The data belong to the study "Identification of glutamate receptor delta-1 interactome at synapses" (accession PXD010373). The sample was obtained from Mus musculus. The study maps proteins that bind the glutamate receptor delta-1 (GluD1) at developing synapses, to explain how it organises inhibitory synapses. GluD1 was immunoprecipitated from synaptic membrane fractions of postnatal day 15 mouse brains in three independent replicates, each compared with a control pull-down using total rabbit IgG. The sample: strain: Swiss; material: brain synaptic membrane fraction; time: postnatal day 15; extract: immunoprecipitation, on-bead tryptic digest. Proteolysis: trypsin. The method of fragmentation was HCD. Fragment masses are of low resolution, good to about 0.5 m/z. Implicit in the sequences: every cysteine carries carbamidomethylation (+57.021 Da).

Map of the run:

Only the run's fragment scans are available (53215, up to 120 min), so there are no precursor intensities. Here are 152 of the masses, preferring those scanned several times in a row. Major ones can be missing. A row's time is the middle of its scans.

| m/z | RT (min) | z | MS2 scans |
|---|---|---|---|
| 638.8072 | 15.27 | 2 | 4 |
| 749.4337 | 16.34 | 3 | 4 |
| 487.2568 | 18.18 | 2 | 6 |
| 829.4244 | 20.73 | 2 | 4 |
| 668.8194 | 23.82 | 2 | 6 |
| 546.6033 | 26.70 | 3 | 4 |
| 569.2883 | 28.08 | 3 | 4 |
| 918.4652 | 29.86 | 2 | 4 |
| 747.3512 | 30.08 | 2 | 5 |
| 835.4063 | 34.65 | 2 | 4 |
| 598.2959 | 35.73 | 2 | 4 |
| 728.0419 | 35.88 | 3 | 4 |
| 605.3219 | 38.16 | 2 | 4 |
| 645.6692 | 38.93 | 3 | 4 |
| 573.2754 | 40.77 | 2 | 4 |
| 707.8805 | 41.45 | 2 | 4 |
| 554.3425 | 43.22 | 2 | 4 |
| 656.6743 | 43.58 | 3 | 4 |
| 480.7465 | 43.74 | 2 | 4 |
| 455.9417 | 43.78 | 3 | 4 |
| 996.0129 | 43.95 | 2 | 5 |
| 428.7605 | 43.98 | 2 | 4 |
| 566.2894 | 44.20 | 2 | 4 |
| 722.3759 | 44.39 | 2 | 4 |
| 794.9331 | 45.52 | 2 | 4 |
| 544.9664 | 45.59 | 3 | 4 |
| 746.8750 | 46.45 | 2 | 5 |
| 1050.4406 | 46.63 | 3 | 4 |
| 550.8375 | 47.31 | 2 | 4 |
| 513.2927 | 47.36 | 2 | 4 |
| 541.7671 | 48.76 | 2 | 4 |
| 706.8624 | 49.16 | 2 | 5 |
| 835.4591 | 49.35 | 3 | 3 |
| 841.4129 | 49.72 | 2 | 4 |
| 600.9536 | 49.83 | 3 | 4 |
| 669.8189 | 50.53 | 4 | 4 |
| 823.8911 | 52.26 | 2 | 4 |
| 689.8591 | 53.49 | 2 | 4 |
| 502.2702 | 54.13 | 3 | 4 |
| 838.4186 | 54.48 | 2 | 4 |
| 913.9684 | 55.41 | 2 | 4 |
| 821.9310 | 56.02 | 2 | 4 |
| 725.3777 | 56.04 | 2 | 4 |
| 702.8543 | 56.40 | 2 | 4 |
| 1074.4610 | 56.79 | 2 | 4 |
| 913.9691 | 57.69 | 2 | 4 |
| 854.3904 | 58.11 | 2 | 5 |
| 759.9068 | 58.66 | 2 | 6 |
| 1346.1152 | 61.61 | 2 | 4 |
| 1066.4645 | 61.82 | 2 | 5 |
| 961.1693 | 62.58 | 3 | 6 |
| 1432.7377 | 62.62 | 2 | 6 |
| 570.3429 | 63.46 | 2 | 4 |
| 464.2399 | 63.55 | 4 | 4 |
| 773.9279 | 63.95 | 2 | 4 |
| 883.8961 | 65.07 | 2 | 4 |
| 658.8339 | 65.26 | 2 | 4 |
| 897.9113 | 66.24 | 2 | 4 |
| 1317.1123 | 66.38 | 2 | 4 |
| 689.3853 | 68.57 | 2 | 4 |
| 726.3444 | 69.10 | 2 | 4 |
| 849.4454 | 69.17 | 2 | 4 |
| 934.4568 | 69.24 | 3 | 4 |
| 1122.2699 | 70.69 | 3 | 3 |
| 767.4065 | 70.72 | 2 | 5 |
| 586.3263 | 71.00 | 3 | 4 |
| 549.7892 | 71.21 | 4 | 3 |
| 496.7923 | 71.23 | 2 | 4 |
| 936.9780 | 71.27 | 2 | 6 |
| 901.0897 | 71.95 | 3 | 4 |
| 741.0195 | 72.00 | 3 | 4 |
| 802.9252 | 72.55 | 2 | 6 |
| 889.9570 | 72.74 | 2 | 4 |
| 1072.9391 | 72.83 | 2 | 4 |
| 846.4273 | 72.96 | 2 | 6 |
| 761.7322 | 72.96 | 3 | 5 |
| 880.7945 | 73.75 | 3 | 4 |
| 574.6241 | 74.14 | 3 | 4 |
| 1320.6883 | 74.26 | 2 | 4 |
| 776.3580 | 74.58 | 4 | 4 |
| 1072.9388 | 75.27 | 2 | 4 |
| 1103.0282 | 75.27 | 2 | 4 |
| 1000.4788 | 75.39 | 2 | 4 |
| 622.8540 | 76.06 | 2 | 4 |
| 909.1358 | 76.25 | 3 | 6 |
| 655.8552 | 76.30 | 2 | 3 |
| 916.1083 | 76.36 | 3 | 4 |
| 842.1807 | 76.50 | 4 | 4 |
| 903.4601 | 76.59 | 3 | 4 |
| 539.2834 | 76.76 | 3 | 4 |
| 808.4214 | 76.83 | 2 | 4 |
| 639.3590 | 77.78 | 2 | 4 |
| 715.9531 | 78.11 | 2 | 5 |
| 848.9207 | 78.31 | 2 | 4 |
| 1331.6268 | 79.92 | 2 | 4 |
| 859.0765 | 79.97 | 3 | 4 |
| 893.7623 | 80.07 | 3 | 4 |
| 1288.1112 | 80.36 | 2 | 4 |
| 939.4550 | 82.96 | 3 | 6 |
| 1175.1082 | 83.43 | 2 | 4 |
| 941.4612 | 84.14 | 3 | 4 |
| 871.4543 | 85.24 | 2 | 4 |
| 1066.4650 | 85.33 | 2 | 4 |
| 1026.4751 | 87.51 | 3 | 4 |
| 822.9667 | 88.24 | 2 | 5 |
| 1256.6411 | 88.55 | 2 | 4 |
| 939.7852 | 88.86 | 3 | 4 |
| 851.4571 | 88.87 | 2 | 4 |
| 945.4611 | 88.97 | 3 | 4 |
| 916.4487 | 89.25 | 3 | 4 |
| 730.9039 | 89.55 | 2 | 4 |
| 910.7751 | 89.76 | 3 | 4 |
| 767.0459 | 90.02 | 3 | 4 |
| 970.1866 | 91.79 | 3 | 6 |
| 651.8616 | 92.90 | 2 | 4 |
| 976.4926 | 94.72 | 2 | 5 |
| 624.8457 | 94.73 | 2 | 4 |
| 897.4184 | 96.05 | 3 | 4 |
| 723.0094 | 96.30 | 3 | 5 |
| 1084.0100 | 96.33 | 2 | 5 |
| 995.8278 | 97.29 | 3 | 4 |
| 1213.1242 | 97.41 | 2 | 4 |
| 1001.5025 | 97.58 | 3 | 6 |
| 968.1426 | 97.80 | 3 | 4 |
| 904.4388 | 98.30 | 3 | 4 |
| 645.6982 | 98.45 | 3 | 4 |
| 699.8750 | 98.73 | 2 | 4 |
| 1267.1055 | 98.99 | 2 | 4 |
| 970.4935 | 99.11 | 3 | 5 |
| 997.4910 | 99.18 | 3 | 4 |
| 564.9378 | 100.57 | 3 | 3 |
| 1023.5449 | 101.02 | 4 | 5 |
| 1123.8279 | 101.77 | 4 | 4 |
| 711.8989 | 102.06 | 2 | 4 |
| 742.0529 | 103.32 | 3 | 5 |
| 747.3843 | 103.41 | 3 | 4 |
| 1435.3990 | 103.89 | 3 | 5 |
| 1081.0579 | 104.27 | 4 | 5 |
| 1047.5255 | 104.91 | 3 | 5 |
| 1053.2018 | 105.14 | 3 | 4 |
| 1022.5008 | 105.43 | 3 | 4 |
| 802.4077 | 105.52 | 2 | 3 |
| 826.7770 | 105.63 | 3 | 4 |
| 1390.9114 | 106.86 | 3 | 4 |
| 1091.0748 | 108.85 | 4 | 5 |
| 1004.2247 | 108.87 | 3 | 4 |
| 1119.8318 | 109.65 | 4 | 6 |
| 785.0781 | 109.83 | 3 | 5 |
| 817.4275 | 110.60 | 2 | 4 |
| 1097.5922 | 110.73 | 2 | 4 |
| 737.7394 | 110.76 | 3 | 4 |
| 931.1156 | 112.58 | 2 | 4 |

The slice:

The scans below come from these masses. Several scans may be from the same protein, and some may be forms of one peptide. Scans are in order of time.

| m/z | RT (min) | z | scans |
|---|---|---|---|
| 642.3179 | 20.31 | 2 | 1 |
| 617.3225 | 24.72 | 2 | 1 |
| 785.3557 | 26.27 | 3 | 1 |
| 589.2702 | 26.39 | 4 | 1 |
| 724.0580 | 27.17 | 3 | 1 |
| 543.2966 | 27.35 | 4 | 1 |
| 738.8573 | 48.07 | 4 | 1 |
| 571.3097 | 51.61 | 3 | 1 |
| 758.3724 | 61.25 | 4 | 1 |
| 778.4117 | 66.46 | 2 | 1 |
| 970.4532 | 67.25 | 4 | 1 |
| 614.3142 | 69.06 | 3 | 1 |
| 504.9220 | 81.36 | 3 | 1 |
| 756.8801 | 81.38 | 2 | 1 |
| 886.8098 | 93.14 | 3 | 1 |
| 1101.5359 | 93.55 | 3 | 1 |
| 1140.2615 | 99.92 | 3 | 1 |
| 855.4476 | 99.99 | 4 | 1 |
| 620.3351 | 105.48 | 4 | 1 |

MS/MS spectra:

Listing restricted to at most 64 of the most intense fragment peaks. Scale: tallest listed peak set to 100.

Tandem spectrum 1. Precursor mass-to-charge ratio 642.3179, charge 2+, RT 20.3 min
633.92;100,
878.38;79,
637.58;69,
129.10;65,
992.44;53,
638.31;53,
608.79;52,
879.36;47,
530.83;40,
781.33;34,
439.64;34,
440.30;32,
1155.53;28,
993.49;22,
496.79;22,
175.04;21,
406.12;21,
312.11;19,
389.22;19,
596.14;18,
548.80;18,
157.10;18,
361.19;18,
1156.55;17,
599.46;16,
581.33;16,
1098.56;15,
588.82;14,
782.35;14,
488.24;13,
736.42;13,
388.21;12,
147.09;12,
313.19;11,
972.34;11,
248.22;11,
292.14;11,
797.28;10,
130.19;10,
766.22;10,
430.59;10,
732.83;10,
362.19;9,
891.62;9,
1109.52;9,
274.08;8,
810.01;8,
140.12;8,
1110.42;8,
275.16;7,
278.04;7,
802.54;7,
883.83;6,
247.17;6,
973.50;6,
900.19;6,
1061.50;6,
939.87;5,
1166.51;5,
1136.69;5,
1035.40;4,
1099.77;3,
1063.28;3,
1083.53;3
What each peak is: 175.04 = y1; 312.11 = y2; 781.33 = y6; 878.38 = y7; 439.64 = y7²⁺; 992.44 = y8; 496.79 = y8²⁺; 1155.53 = y9; 292.14 = b2; 406.12 = b3; 972.34 = b8; 1109.52 = b9; 157.10 = y1-H2O; 274.08 = b2-H2O; 388.21 = b3-H2O; 389.22 = b3-NH3; 782.35 = y6 13C; 879.36 = y7 13C; 973.50 = b8 13C; 993.49 = y8 13C; 1110.42 = b9 13C; 1156.55 = y9 13C
Peptide call: KYNPPGWEHR
Estimated confidence: very strong, 99%
Source protein: Myotubularin-related protein 5 (Sbf1, Q6ZPE2)

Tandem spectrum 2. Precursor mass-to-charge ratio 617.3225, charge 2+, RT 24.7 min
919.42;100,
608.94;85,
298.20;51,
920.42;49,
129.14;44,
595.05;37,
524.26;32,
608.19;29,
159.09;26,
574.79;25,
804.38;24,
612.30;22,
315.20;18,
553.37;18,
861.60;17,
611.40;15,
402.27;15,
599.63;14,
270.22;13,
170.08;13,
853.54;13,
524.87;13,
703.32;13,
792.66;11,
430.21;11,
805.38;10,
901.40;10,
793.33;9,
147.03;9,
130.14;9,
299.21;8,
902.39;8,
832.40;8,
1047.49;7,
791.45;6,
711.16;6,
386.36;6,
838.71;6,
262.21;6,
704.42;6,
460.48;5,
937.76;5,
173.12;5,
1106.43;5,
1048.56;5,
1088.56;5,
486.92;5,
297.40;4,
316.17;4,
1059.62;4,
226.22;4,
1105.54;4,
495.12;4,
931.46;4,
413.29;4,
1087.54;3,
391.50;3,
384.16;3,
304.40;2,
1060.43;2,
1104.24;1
What each peak is: 147.03 = y1; 402.27 = y3; 703.32 = y5; 804.38 = y6; 919.42 = y7; 1047.49 = y8; 524.26 = y8²⁺; 315.20 = b2; 430.21 = b3; 832.40 = b6; 1087.54 = b8; 129.14 = y1-H2O; 384.16 = y3-H2O; 901.40 = y7-H2O; 298.20 = b2-NH3; 413.29 = b3-NH3; 608.19 = precursor-H2O²⁺; 704.42 = y5 13C; 805.38 = y6 13C; 920.42 = y7 13C; 1048.56 = y8 13C
Peptide call: WKDTWDRVK
Estimated confidence: very strong, 99%
Source protein: Myotubularin-related protein 5 (Sbf1, Q6ZPE2)

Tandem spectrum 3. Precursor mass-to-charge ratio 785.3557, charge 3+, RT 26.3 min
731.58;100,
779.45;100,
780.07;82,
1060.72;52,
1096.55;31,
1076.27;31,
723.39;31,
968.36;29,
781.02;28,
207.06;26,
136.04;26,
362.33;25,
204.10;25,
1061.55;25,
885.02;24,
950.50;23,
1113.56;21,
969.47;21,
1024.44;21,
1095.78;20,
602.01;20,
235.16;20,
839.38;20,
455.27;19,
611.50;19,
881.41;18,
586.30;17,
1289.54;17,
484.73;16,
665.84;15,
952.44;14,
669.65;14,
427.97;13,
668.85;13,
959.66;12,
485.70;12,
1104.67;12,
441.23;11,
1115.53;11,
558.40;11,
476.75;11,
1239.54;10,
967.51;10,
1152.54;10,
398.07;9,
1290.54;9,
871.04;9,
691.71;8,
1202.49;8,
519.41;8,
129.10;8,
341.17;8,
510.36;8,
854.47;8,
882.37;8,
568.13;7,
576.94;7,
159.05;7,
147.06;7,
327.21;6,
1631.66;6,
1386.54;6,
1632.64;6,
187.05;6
What each peak is: 147.06 = y1; 204.10 = y2; 341.17 = y3; 455.27 = y5; 586.30 = y6; 723.39 = y7; 362.33 = y7²⁺; 881.41 = y9; 441.23 = y9²⁺; 968.36 = y10; 484.73 = y10²⁺; 1115.53 = y11; 558.40 = y11²⁺; 1202.49 = y12; 602.01 = y12²⁺; 1289.54 = y13; 959.66 = y19²⁺; 1060.72 = y21²⁺; 235.16 = b2; 952.44 = b9; 476.75 = b9²⁺; 1152.54 = b11; 576.94 = b11²⁺; 1239.54 = b12; 1386.54 = b13; 1631.66 = b16; 885.02 = b17²⁺; 1076.27 = b21²⁺; 1104.67 = b22²⁺; 129.10 = y1-H2O; 187.05 = y2-NH3; 611.50 = b12-H2O²⁺; 207.06 = a2; 398.07 = y8²⁺ or y4; 1095.78 = b22-H2O²⁺ or y22²⁺; 779.45 = precursor-H2O³⁺; 136.04 = imm Y; 882.37 = y9 13C; 969.47 = y10 13C; 1290.54 = y13 13C; 1632.64 = b16 13C
Peptide call: YADSSGRNTLSSFSSAHMGGHGK
Estimated confidence: very strong, 99%
Source protein: Myotubularin-related protein 5 (Sbf1, Q6ZPE2)

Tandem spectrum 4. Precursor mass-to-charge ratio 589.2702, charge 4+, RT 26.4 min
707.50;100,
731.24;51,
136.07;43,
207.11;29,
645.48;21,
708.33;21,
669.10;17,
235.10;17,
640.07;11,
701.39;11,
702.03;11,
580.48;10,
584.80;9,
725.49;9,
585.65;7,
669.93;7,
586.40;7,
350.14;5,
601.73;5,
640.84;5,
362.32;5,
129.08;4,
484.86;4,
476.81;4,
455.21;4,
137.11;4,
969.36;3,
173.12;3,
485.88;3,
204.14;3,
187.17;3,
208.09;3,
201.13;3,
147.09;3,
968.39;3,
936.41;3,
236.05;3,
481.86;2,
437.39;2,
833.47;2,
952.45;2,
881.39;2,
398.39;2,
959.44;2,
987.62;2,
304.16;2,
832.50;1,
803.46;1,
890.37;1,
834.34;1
The same neutral mass as scan 3, in a different charge state and at about the same time. Shared peaks include scan 3's y2, y5, y6, y7²⁺, y9, y10, y10²⁺ and y12²⁺.
What each peak is: 147.09 = y1; 204.14 = y2; 455.21 = y5; 586.40 = y6; 362.32 = y7²⁺; 881.39 = y9; 968.39 = y10; 484.86 = y10²⁺; 601.73 = y12²⁺; 645.48 = y13²⁺; 702.03 = y14²⁺; 640.07 = y19³⁺; 669.10 = y20³⁺; 707.50 = y21³⁺; 731.24 = y22³⁺; 235.10 = b2; 350.14 = b3; 952.45 = b9; 476.81 = b9²⁺; 129.08 = y1-H2O; 187.17 = y2-NH3; 833.47 = b8-H2O; 207.11 = a2; 136.07 = imm Y; 834.34 = b8-H2O 13C
Peptide call: YADSSGRNTLSSFSSAHMGGHGK
Estimated confidence: very strong, 99%
Source protein: Myotubularin-related protein 5 (Sbf1, Q6ZPE2)

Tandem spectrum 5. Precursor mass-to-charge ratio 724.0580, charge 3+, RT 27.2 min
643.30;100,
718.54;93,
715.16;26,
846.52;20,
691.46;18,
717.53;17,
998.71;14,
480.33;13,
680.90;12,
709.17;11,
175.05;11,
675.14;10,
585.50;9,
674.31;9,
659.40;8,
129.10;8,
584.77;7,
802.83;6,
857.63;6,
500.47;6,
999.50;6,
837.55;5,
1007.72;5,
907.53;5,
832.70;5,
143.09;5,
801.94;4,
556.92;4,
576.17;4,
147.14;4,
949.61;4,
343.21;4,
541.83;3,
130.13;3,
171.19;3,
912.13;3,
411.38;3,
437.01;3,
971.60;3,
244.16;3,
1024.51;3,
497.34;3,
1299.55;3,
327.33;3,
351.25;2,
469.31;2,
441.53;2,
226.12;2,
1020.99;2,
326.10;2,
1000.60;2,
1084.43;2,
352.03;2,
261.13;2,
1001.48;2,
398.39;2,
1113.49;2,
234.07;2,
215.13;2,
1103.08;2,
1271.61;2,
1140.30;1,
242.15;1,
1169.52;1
What each peak is: 175.05 = y1; 480.33 = y8²⁺; 857.63 = y16²⁺; 244.16 = b2; 500.47 = b10²⁺; 556.92 = b11²⁺; 998.71 = b19²⁺; 226.12 = b2-H2O; 497.34 = b5-NH3; 643.30 = y11²⁺ or y18³⁺
Peptide call: QDGRGTPSSLLVSAVPHHRR
Estimated confidence: very strong, 99%
Source protein: Myotubularin-related protein 5 (Sbf1, Q6ZPE2)

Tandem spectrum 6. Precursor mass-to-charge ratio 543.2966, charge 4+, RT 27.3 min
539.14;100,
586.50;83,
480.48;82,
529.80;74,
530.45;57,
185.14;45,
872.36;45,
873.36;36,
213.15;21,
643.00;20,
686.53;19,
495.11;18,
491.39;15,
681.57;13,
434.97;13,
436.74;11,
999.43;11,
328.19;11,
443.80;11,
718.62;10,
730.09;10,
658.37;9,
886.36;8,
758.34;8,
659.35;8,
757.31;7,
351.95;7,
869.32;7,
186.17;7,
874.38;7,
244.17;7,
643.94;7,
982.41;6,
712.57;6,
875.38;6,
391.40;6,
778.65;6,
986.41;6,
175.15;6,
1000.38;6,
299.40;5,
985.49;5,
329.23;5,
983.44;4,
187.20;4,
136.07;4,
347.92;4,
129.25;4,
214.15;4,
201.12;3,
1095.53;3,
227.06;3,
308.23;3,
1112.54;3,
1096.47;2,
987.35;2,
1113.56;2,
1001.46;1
The same neutral mass as scan 5, in a different charge state and at about the same time. The peaks in common include that scan's b2, y1 and y8²⁺.
What each peak is: 175.15 = y1; 872.36 = y7; 436.74 = y7²⁺; 480.48 = y8²⁺; 529.80 = y9²⁺; 586.50 = y10²⁺; 643.00 = y11²⁺; 686.53 = y12²⁺; 730.09 = y13²⁺; 778.65 = y14²⁺; 681.57 = y19³⁺; 244.17 = b2; 308.23 = b6²⁺; 886.36 = b9; 443.80 = b9²⁺; 999.43 = b10; 1112.54 = b11; 227.06 = b2-NH3; 869.32 = b9-NH3; 982.41 = b10-NH3; 491.39 = b10-H2O²⁺; 1095.53 = b11-NH3; 539.14 = precursor-H2O⁴⁺; 983.44 = b10-NH3 13C; 1000.38 = b10 13C; 1096.47 = b11-NH3 13C; 1113.56 = b11 13C
Peptide call: QDGRGTPSSLLVSAVPHHRR
Estimated confidence: very strong, 99%
Source protein: Myotubularin-related protein 5 (Sbf1, Q6ZPE2)

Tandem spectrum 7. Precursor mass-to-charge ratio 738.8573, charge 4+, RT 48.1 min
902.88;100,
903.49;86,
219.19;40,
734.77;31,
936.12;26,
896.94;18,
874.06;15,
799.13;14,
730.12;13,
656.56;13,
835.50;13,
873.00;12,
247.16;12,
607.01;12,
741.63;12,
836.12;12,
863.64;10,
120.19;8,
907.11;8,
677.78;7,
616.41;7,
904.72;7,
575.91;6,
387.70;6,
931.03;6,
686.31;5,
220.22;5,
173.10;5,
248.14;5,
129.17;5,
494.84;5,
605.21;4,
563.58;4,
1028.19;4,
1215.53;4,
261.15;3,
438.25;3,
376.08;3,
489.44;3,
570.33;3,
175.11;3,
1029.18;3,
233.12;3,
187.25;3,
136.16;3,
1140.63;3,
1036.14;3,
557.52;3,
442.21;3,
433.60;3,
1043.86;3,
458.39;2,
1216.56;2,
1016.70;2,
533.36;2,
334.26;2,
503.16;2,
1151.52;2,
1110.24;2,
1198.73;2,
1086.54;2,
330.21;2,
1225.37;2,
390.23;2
What each peak is: 175.11 = y1; 387.70 = y7²⁺; 607.01 = y11²⁺; 656.56 = y12²⁺; 741.63 = y14²⁺; 799.13 = y15²⁺; 863.64 = y16²⁺; 907.11 = y17²⁺; 835.50 = y22³⁺; 874.06 = y23³⁺; 902.88 = y24³⁺; 936.12 = y25³⁺; 247.16 = b2; 334.26 = b3; 1140.63 = b9; 896.94 = y24-H2O³⁺; 219.19 = a2; 136.16 = imm Y
Peptide call: FVSDERYNESEDGLVSHVDGSVISRR
Estimated confidence: very strong, 99%
Source protein: Nectin-3 (Nectin3, Q9JLB9)

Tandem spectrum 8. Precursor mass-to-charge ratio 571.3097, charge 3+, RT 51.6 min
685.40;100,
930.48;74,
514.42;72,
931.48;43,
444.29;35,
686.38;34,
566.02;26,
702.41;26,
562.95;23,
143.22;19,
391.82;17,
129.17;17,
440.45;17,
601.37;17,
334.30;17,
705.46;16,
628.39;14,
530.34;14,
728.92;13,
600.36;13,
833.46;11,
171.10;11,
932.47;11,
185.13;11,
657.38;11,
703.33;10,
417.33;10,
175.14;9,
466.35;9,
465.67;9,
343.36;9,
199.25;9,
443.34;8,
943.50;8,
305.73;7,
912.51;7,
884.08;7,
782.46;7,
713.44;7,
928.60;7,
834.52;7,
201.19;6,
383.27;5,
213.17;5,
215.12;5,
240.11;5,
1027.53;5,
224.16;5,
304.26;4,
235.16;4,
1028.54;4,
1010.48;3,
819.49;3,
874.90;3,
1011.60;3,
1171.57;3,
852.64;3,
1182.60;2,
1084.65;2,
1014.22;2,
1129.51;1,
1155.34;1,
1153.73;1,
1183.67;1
What each peak is: 175.14 = y1; 304.26 = y2; 417.33 = y3; 530.34 = y4; 601.37 = y5; 702.41 = y6; 833.46 = y7; 930.48 = y8; 465.67 = y8²⁺; 1027.53 = y9; 514.42 = y9²⁺; 1084.65 = y10; 1171.57 = y11; 444.29 = b4; 628.39 = b6; 685.40 = b7; 343.36 = b7²⁺; 782.46 = b8; 391.82 = b8²⁺; 440.45 = b9²⁺; 1010.48 = b10; 1182.60 = b12; 912.51 = y8-H2O; 129.17 = a1; 600.36 = a6; 657.38 = a7; 686.38 = b7 13C; 703.33 = y6 13C; 834.52 = y7 13C; 931.48 = y8 13C; 1028.54 = y9 13C; 1183.67 = b12 13C
Peptide call: RSTVPSGPPMTAILER
Estimated confidence: very strong, 99%
Source protein: Myotubularin-related protein 5 (Sbf1, Q6ZPE2)

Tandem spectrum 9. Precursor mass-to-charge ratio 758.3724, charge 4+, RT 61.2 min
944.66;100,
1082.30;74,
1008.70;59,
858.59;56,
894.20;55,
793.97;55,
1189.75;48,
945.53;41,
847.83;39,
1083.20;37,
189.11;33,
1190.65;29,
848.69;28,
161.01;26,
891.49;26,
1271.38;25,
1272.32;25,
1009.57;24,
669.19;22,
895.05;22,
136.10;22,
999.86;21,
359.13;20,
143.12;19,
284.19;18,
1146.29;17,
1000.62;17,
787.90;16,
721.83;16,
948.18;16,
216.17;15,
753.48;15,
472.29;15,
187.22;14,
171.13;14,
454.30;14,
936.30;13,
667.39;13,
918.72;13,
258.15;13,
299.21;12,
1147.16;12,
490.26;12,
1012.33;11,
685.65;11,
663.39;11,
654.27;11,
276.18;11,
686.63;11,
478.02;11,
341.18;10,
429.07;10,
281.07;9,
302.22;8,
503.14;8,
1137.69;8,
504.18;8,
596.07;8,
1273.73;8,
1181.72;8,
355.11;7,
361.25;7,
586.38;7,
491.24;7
What each peak is: 361.25 = y6²⁺; 793.97 = y13²⁺; 858.59 = y14²⁺; 894.20 = y15²⁺; 944.66 = y16²⁺; 1008.70 = y17²⁺; 1082.30 = y18²⁺; 1146.29 = y19²⁺; 1189.75 = y20²⁺; 1271.38 = y21²⁺; 847.83 = y21³⁺; 189.11 = b2; 276.18 = b3; 490.26 = b5; 171.13 = b2-H2O; 359.13 = b4-H2O; 472.29 = b5-H2O; 161.01 = a2; 258.15 = b3-H2O or y2-NH3; 136.10 = imm Y
Peptide call: STSTLYSQFQTAESENRSYEGILYKK
Estimated confidence: very strong, 99%
Source protein: Myotubularin-related protein 5 (Sbf1, Q6ZPE2)

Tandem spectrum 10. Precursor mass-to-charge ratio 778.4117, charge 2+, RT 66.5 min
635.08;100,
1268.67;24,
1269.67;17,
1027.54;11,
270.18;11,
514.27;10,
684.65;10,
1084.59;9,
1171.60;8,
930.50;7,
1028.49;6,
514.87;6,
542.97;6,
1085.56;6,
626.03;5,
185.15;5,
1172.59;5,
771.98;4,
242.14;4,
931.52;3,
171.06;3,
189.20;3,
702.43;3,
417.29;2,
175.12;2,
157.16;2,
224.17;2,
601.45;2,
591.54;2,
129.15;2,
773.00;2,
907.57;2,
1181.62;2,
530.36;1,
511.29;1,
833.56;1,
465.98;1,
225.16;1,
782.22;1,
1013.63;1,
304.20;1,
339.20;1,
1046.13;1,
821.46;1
Relative to scan 8, this peptide measures about 156.10 Da lighter. Recurring here: that scan's y4, y5, y6, y8, y9, y9²⁺, y10 and y11.
What each peak is: 175.12 = y1; 304.20 = y2; 417.29 = y3; 530.36 = y4; 601.45 = y5; 702.43 = y6; 930.50 = y8; 1027.54 = y9; 514.27 = y9²⁺; 1084.59 = y10; 542.97 = y10²⁺; 1171.60 = y11; 1268.67 = y12; 635.08 = y12²⁺; 684.65 = y13²⁺; 189.20 = b2; 157.16 = y1-H2O; 626.03 = y12-H2O²⁺; 171.06 = b2-H2O; 270.18 = b3-H2O; 511.29 = b6-H2O; 931.52 = y8 13C; 1028.49 = y9 13C; 1085.56 = y10 13C; 1172.59 = y11 13C; 1269.67 = y12 13C
Peptide call: STVPSGPPMTAILER
Estimated confidence: very strong, 99%
Source protein: Myotubularin-related protein 5 (Sbf1, Q6ZPE2)

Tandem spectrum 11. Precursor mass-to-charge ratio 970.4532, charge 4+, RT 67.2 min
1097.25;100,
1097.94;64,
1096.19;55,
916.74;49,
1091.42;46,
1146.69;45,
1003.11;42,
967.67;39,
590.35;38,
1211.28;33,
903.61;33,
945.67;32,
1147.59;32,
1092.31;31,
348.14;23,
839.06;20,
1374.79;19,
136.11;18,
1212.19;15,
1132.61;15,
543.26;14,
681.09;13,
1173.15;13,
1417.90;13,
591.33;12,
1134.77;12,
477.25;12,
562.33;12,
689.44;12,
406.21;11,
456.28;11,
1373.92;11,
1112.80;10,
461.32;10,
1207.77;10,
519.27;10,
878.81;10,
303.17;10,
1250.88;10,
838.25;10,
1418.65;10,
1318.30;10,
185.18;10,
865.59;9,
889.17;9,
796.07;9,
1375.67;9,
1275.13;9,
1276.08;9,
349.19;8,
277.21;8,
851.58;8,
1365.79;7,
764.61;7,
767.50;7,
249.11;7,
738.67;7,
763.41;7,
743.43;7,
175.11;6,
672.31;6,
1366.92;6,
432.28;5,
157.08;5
What each peak is: 175.11 = y1; 303.17 = y2; 432.28 = y3; 519.27 = y4; 689.44 = y6; 681.09 = y12²⁺; 738.67 = y13²⁺; 796.07 = y14²⁺; 903.61 = y16²⁺; 967.67 = y17²⁺; 1003.11 = y18²⁺; 1096.19 = y20²⁺; 1146.69 = y21²⁺; 1211.28 = y22²⁺; 1275.13 = y23²⁺; 916.74 = y25³⁺; 1417.90 = y26²⁺; 945.67 = y26³⁺; 1097.25 = y31³⁺; 185.18 = b2; 348.14 = b3; 461.32 = b4; 1132.61 = b11; 672.31 = y6-NH3; 562.33 = a5; 590.35 = y5 or b5; 136.11 = imm Y
Peptide call: ALYLEPSDGVSPTQETGEAQSQDDERSALDVASEQR
Estimated confidence: very strong, 99%
Source protein: Myotubularin-related protein 5 (Sbf1, Q6ZPE2)

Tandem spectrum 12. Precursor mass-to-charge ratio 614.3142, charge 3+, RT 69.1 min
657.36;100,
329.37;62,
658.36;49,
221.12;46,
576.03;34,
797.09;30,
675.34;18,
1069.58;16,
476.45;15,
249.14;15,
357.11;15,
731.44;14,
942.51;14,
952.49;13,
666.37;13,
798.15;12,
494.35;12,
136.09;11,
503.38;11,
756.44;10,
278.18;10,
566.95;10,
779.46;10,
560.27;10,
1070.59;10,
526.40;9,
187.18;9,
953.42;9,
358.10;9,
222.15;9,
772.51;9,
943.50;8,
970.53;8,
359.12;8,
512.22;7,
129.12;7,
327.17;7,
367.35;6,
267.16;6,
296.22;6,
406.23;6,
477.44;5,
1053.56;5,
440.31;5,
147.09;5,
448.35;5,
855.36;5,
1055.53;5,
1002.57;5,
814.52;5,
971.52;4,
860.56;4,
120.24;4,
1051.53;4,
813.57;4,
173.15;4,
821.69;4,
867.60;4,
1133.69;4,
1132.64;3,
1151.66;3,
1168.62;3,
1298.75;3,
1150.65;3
What each peak is: 147.09 = y1; 503.38 = y4; 666.37 = y5; 779.46 = y6; 942.51 = y7; 1055.53 = y8; 1298.75 = y10; 731.44 = y11²⁺; 797.09 = y12²⁺; 249.14 = b2; 657.36 = b5; 329.37 = b5²⁺; 129.12 = y1-H2O; 221.12 = a2; 136.09 = imm Y; 658.36 = b5 13C; 943.50 = y7 13C
Peptide call: TFMYNELYIYSIRK
Estimated confidence: very strong, 99%
Source protein: Kelch domain-containing protein 4 (Klhdc4, Q921I2)

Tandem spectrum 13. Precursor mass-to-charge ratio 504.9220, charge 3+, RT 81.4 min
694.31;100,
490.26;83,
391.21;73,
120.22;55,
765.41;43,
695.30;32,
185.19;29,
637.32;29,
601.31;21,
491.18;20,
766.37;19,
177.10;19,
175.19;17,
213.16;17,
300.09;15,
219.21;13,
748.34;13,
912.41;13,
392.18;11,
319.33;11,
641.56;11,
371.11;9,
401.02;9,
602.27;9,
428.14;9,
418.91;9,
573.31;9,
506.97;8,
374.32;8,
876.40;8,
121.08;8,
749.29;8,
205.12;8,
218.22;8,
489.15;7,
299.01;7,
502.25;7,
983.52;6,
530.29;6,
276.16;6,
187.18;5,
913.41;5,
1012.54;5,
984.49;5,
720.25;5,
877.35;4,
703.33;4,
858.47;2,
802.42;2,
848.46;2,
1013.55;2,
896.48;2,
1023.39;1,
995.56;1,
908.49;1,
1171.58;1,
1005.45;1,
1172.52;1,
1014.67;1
What each peak is: 175.19 = y1; 391.21 = y3; 490.26 = y4; 637.32 = y5; 319.33 = y5²⁺; 694.31 = y6; 765.41 = y7; 912.41 = y8; 983.52 = y9; 1171.58 = y11; 213.16 = b2; 530.29 = b5; 601.31 = b6; 748.34 = b7; 876.40 = b9; 374.32 = y7-H2O²⁺; 185.19 = a2; 502.25 = a5; 573.31 = a6; 120.22 = imm F; 392.18 = y3 13C; 491.18 = y4 13C; 602.27 = b6 13C; 695.30 = y6 13C; 749.29 = b7 13C; 766.37 = y7 13C; 877.35 = b9 13C; 913.41 = y8 13C; 984.49 = y9 13C; 1172.52 = y11 13C
Peptide call: VLEGMAFAGFVSER
Estimated confidence: very strong, 99%
Source protein: Myotubularin-related protein 5 (Sbf1, Q6ZPE2)

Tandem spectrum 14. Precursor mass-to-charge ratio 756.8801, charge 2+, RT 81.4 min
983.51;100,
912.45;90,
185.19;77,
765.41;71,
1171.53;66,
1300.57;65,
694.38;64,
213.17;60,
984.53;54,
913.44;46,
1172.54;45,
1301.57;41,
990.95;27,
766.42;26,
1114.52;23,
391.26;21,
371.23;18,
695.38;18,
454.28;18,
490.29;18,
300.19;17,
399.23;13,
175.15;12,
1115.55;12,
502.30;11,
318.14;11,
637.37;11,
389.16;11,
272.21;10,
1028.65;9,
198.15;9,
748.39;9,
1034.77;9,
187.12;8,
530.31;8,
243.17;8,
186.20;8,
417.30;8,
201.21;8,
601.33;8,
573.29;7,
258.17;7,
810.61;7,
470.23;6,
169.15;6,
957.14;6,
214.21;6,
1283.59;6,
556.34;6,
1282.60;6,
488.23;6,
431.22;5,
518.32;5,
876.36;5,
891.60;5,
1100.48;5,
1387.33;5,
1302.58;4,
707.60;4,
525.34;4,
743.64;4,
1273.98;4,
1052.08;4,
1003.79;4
Same neutral mass as scan 13, in a different charge state and at about the same time. Recurring here: scan 13's y3, y4, y5, y6, y7, y8, y9 and y11.
What each peak is: 175.15 = y1; 391.26 = y3; 490.29 = y4; 637.37 = y5; 694.38 = y6; 765.41 = y7; 912.45 = y8; 983.51 = y9; 1114.52 = y10; 1171.53 = y11; 1300.57 = y12; 707.60 = y13²⁺; 213.17 = b2; 399.23 = b4; 530.31 = b5; 601.33 = b6; 876.36 = b9; 1282.60 = y12-H2O; 1283.59 = y12-NH3; 185.19 = a2; 371.23 = a4; 502.30 = a5; 573.29 = a6; 695.38 = y6 13C; 766.42 = y7 13C; 913.44 = y8 13C; 984.53 = y9 13C; 1115.55 = y10 13C; 1172.54 = y11 13C; 1301.57 = y12 13C
Peptide call: VLEGMAFAGFVSER
Estimated confidence: very strong, 99%
Source protein: Myotubularin-related protein 5 (Sbf1, Q6ZPE2)

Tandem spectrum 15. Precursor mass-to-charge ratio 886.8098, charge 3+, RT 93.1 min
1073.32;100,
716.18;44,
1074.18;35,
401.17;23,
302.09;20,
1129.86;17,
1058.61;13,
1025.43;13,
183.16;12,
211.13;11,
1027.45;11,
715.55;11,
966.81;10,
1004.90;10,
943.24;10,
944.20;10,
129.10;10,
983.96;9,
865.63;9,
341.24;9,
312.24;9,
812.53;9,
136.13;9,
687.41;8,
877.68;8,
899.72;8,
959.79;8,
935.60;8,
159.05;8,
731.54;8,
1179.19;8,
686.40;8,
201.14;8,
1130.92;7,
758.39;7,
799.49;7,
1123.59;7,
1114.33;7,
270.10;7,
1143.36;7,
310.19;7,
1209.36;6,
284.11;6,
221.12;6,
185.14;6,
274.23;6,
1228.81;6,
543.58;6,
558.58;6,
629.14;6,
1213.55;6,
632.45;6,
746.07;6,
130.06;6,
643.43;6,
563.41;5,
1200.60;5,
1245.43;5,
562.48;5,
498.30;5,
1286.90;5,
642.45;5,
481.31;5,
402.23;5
What each peak is: 274.23 = y2; 643.43 = y5; 1073.32 = y19²⁺; 716.18 = y19³⁺; 1129.86 = y20²⁺; 1179.19 = y21²⁺; 302.09 = b2; 401.17 = b3; 935.60 = b8; 731.54 = b13²⁺; 959.79 = b17²⁺; 498.30 = y4-NH3; 284.11 = b2-H2O; 877.68 = b16-H2O²⁺; 159.05 = imm W; 402.23 = b3 13C
Peptide call: DWVIPPINVPENSRGPFPQQLVR
Estimated confidence: strong, 90%
Source protein: Cadherin-4 (Cdh4, P39038)

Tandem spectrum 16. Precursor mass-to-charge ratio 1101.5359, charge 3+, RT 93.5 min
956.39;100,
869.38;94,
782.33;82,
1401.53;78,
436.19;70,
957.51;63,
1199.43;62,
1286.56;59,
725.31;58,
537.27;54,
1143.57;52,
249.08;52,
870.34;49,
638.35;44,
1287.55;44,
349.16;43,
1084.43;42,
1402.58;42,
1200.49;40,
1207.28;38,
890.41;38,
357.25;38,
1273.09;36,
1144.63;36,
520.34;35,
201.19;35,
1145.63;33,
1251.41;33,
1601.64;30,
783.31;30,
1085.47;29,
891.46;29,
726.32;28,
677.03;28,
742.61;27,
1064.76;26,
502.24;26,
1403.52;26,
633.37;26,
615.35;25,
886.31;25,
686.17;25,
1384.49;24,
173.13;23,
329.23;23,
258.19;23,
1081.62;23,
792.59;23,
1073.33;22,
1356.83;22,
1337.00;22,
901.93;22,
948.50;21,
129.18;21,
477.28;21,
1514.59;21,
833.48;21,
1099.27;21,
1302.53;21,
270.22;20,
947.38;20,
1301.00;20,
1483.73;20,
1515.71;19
What each peak is: 349.16 = y3; 436.19 = y4; 537.27 = y5; 638.35 = y6; 725.31 = y7; 782.33 = y8; 869.38 = y9; 956.39 = y10; 1084.43 = y11; 1199.43 = y12; 1286.56 = y13; 1401.53 = y14; 1514.59 = y15; 1601.64 = y16; 1207.28 = y25²⁺; 201.19 = b2; 258.19 = b3; 357.25 = b4; 520.34 = b5; 633.37 = b6; 890.41 = b8; 947.38 = b9; 1143.57 = b11; 1384.49 = y14-NH3; 502.24 = b5-H2O; 615.35 = b6-H2O; 1483.73 = b15-H2O; 173.13 = a2; 329.23 = a4; 726.32 = y7 13C; 783.31 = y8 13C; 870.34 = y9 13C; 957.51 = y10 13C; 1085.47 = y11 13C; 1144.63 = b11 13C; 1402.58 = y14 13C; 1515.71 = y15 13C
Peptide call: SLGVYLQEGPVGSTLSLSLDSDQSSGSTTSSSR
Estimated confidence: very strong, 99%
Source protein: Myotubularin-related protein 5 (Sbf1, Q6ZPE2)

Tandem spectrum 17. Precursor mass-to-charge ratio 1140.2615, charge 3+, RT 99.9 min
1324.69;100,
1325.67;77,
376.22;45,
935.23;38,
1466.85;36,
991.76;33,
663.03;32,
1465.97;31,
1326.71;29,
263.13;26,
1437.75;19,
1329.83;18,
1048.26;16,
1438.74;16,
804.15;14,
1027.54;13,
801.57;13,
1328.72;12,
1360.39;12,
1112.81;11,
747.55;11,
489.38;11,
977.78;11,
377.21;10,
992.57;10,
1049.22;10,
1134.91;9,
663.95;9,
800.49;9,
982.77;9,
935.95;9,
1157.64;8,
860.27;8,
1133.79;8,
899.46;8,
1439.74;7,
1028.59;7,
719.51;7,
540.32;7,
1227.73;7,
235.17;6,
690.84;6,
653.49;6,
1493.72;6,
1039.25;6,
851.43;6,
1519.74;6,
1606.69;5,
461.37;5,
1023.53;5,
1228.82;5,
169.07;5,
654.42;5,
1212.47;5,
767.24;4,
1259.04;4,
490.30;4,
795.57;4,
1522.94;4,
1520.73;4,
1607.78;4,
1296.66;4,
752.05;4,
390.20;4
What each peak is: 540.32 = y4; 653.49 = y5; 800.49 = y6; 1027.54 = y9; 1227.73 = y11; 1324.69 = y12; 663.03 = y12²⁺; 1437.75 = y13; 719.51 = y13²⁺; 1465.97 = y30²⁺; 977.78 = y30³⁺; 263.13 = b2; 376.22 = b3; 489.38 = b4; 1328.72 = b12; 935.23 = b20²⁺; 991.76 = b21²⁺; 1048.26 = b22²⁺; 982.77 = b21-H2O²⁺; 235.17 = a2; 461.37 = a4; 377.21 = b3 13C; 490.30 = b4 13C; 1028.59 = y9 13C; 1228.82 = y11 13C; 1325.67 = y12 13C; 1438.74 = y13 13C
Peptide call: VYLLPDGREEGVGGSGGGPALLPAEGAVFLTTYR
Estimated confidence: strong, 90%
Source protein: Myotubularin-related protein 5 (Sbf1, Q6ZPE2)

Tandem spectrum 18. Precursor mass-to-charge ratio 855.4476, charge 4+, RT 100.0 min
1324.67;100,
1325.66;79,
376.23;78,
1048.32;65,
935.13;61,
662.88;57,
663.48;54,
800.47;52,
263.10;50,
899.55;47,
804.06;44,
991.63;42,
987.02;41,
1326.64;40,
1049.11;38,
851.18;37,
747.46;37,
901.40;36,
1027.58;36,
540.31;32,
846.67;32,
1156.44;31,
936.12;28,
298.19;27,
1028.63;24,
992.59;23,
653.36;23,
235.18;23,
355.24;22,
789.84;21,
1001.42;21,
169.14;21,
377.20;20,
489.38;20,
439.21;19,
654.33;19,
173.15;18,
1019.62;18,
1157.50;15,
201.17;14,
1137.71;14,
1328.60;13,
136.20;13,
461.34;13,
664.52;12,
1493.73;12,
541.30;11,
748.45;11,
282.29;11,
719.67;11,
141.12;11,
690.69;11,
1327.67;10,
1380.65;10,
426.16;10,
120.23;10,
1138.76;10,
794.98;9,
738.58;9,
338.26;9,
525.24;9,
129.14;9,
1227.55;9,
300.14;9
The same neutral mass as scan 17, in a different charge state and at about the same time. The peaks in common include that scan's y4, y5, y6, y9, y11, y12, y12²⁺ and y13²⁺.
What each peak is: 338.26 = y2; 439.21 = y3; 540.31 = y4; 653.36 = y5; 800.47 = y6; 899.55 = y7; 1027.58 = y9; 1156.44 = y10; 1227.55 = y11; 1324.67 = y12; 662.88 = y12²⁺; 719.67 = y13²⁺; 263.10 = b2; 376.23 = b3; 489.38 = b4; 1328.60 = b12; 935.13 = b20²⁺; 991.63 = b21²⁺; 1048.32 = b22²⁺; 235.18 = a2; 461.34 = a4; 120.23 = imm F; 136.20 = imm Y; 377.20 = b3 13C; 541.30 = y4 13C; 1028.63 = y9 13C; 1157.50 = y10 13C; 1325.66 = y12 13C
Peptide call: VYLLPDGREEGVGGSGGGPALLPAEGAVFLTTYR
Estimated confidence: very strong, 99%
Source protein: Myotubularin-related protein 5 (Sbf1, Q6ZPE2)

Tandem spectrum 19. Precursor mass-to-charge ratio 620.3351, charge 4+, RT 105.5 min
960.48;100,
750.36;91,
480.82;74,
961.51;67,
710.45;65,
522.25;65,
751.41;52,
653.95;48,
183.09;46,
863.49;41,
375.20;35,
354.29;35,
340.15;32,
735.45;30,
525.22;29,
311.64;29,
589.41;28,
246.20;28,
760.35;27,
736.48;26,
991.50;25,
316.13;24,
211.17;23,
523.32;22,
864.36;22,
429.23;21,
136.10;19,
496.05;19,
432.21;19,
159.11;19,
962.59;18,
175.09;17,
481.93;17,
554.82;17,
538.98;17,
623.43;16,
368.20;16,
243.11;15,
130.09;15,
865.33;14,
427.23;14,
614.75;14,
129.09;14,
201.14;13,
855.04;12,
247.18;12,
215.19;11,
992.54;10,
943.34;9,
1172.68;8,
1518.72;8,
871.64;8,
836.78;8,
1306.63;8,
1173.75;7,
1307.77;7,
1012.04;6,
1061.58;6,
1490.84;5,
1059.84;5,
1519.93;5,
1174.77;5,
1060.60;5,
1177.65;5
What each peak is: 175.09 = y1; 246.20 = y2; 375.20 = y3; 522.25 = y4; 750.36 = y6; 960.48 = y8; 480.82 = y8²⁺; 1172.68 = y10; 525.22 = b5; 735.45 = b7; 368.20 = b7²⁺; 991.50 = b9; 1177.65 = b10; 589.41 = b10²⁺; 1306.63 = b11; 653.95 = b11²⁺; 710.45 = b12²⁺; 1518.72 = b13; 760.35 = b13²⁺; 129.09 = a2; 1490.84 = a13; 311.64 = b6²⁺ or y5²⁺; 432.21 = b8²⁺ or y7²⁺; 863.49 = y7 or b8; 159.11 = imm W; 523.32 = y4 13C; 751.41 = y6 13C; 961.51 = y8 13C; 992.54 = b9 13C; 1173.75 = y10 13C; 1307.77 = b11 13C
Peptide call: GVRPDPLQQWELVPIEVFEAR
Estimated confidence: very strong, 99%
Source protein: Myotubularin-related protein 5 (Sbf1, Q6ZPE2)

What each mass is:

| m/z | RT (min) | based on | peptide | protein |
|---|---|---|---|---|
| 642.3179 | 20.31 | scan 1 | KYNPPGWEHR | Sbf1 |
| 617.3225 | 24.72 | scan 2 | WKDTWDRVK | Sbf1 |
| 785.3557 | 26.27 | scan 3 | YADSSGRNTLSSFSSAHMGGHGK | Sbf1 |
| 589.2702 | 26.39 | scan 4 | YADSSGRNTLSSFSSAHMGGHGK | Sbf1 |
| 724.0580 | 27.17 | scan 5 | QDGRGTPSSLLVSAVPHHRR | Sbf1 |
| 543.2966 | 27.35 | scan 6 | QDGRGTPSSLLVSAVPHHRR | Sbf1 |
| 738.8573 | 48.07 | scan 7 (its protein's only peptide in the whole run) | FVSDERYNESEDGLVSHVDGSVISRR | Nectin3 (rests on one peptide) |
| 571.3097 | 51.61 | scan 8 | RSTVPSGPPMTAILER | Sbf1 |
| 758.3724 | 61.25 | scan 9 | STSTLYSQFQTAESENRSYEGILYKK | Sbf1 |
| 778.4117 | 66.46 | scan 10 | STVPSGPPMTAILER | Sbf1 |
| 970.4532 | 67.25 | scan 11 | ALYLEPSDGVSPTQETGEAQSQDDERSALDVASEQR | Sbf1 |
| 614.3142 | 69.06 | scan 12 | TFMYNELYIYSIRK | Klhdc4 |
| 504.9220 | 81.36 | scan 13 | VLEGMAFAGFVSER | Sbf1 |
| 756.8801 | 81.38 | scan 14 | VLEGMAFAGFVSER | Sbf1 |
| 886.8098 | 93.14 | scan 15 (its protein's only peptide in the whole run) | DWVIPPINVPENSRGPFPQQLVR | Cdh4 (rests on one peptide) |
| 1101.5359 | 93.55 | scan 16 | SLGVYLQEGPVGSTLSLSLDSDQSSGSTTSSSR | Sbf1 |
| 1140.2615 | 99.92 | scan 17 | VYLLPDGREEGVGGSGGGPALLPAEGAVFLTTYR | Sbf1 |
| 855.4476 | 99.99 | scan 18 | VYLLPDGREEGVGGSGGGPALLPAEGAVFLTTYR | Sbf1 |
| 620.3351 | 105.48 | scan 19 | GVRPDPLQQWELVPIEVFEAR | Sbf1 |

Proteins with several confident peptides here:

- Scans 1, 2, 3, 4, 5, 6, 8, 9, 10, 11, 13, 14, 16, 17, 18 and 19: 12 peptides of Myotubularin-related protein 5 (Sbf1, Q6ZPE2). These scans cover residues 419-432, 536-551, 696-731, 902-935, 1072-1081, 1255-1277, 1337-1357, 1671-1679, 1688-1740 and 1746-1771 of its 1867 residues.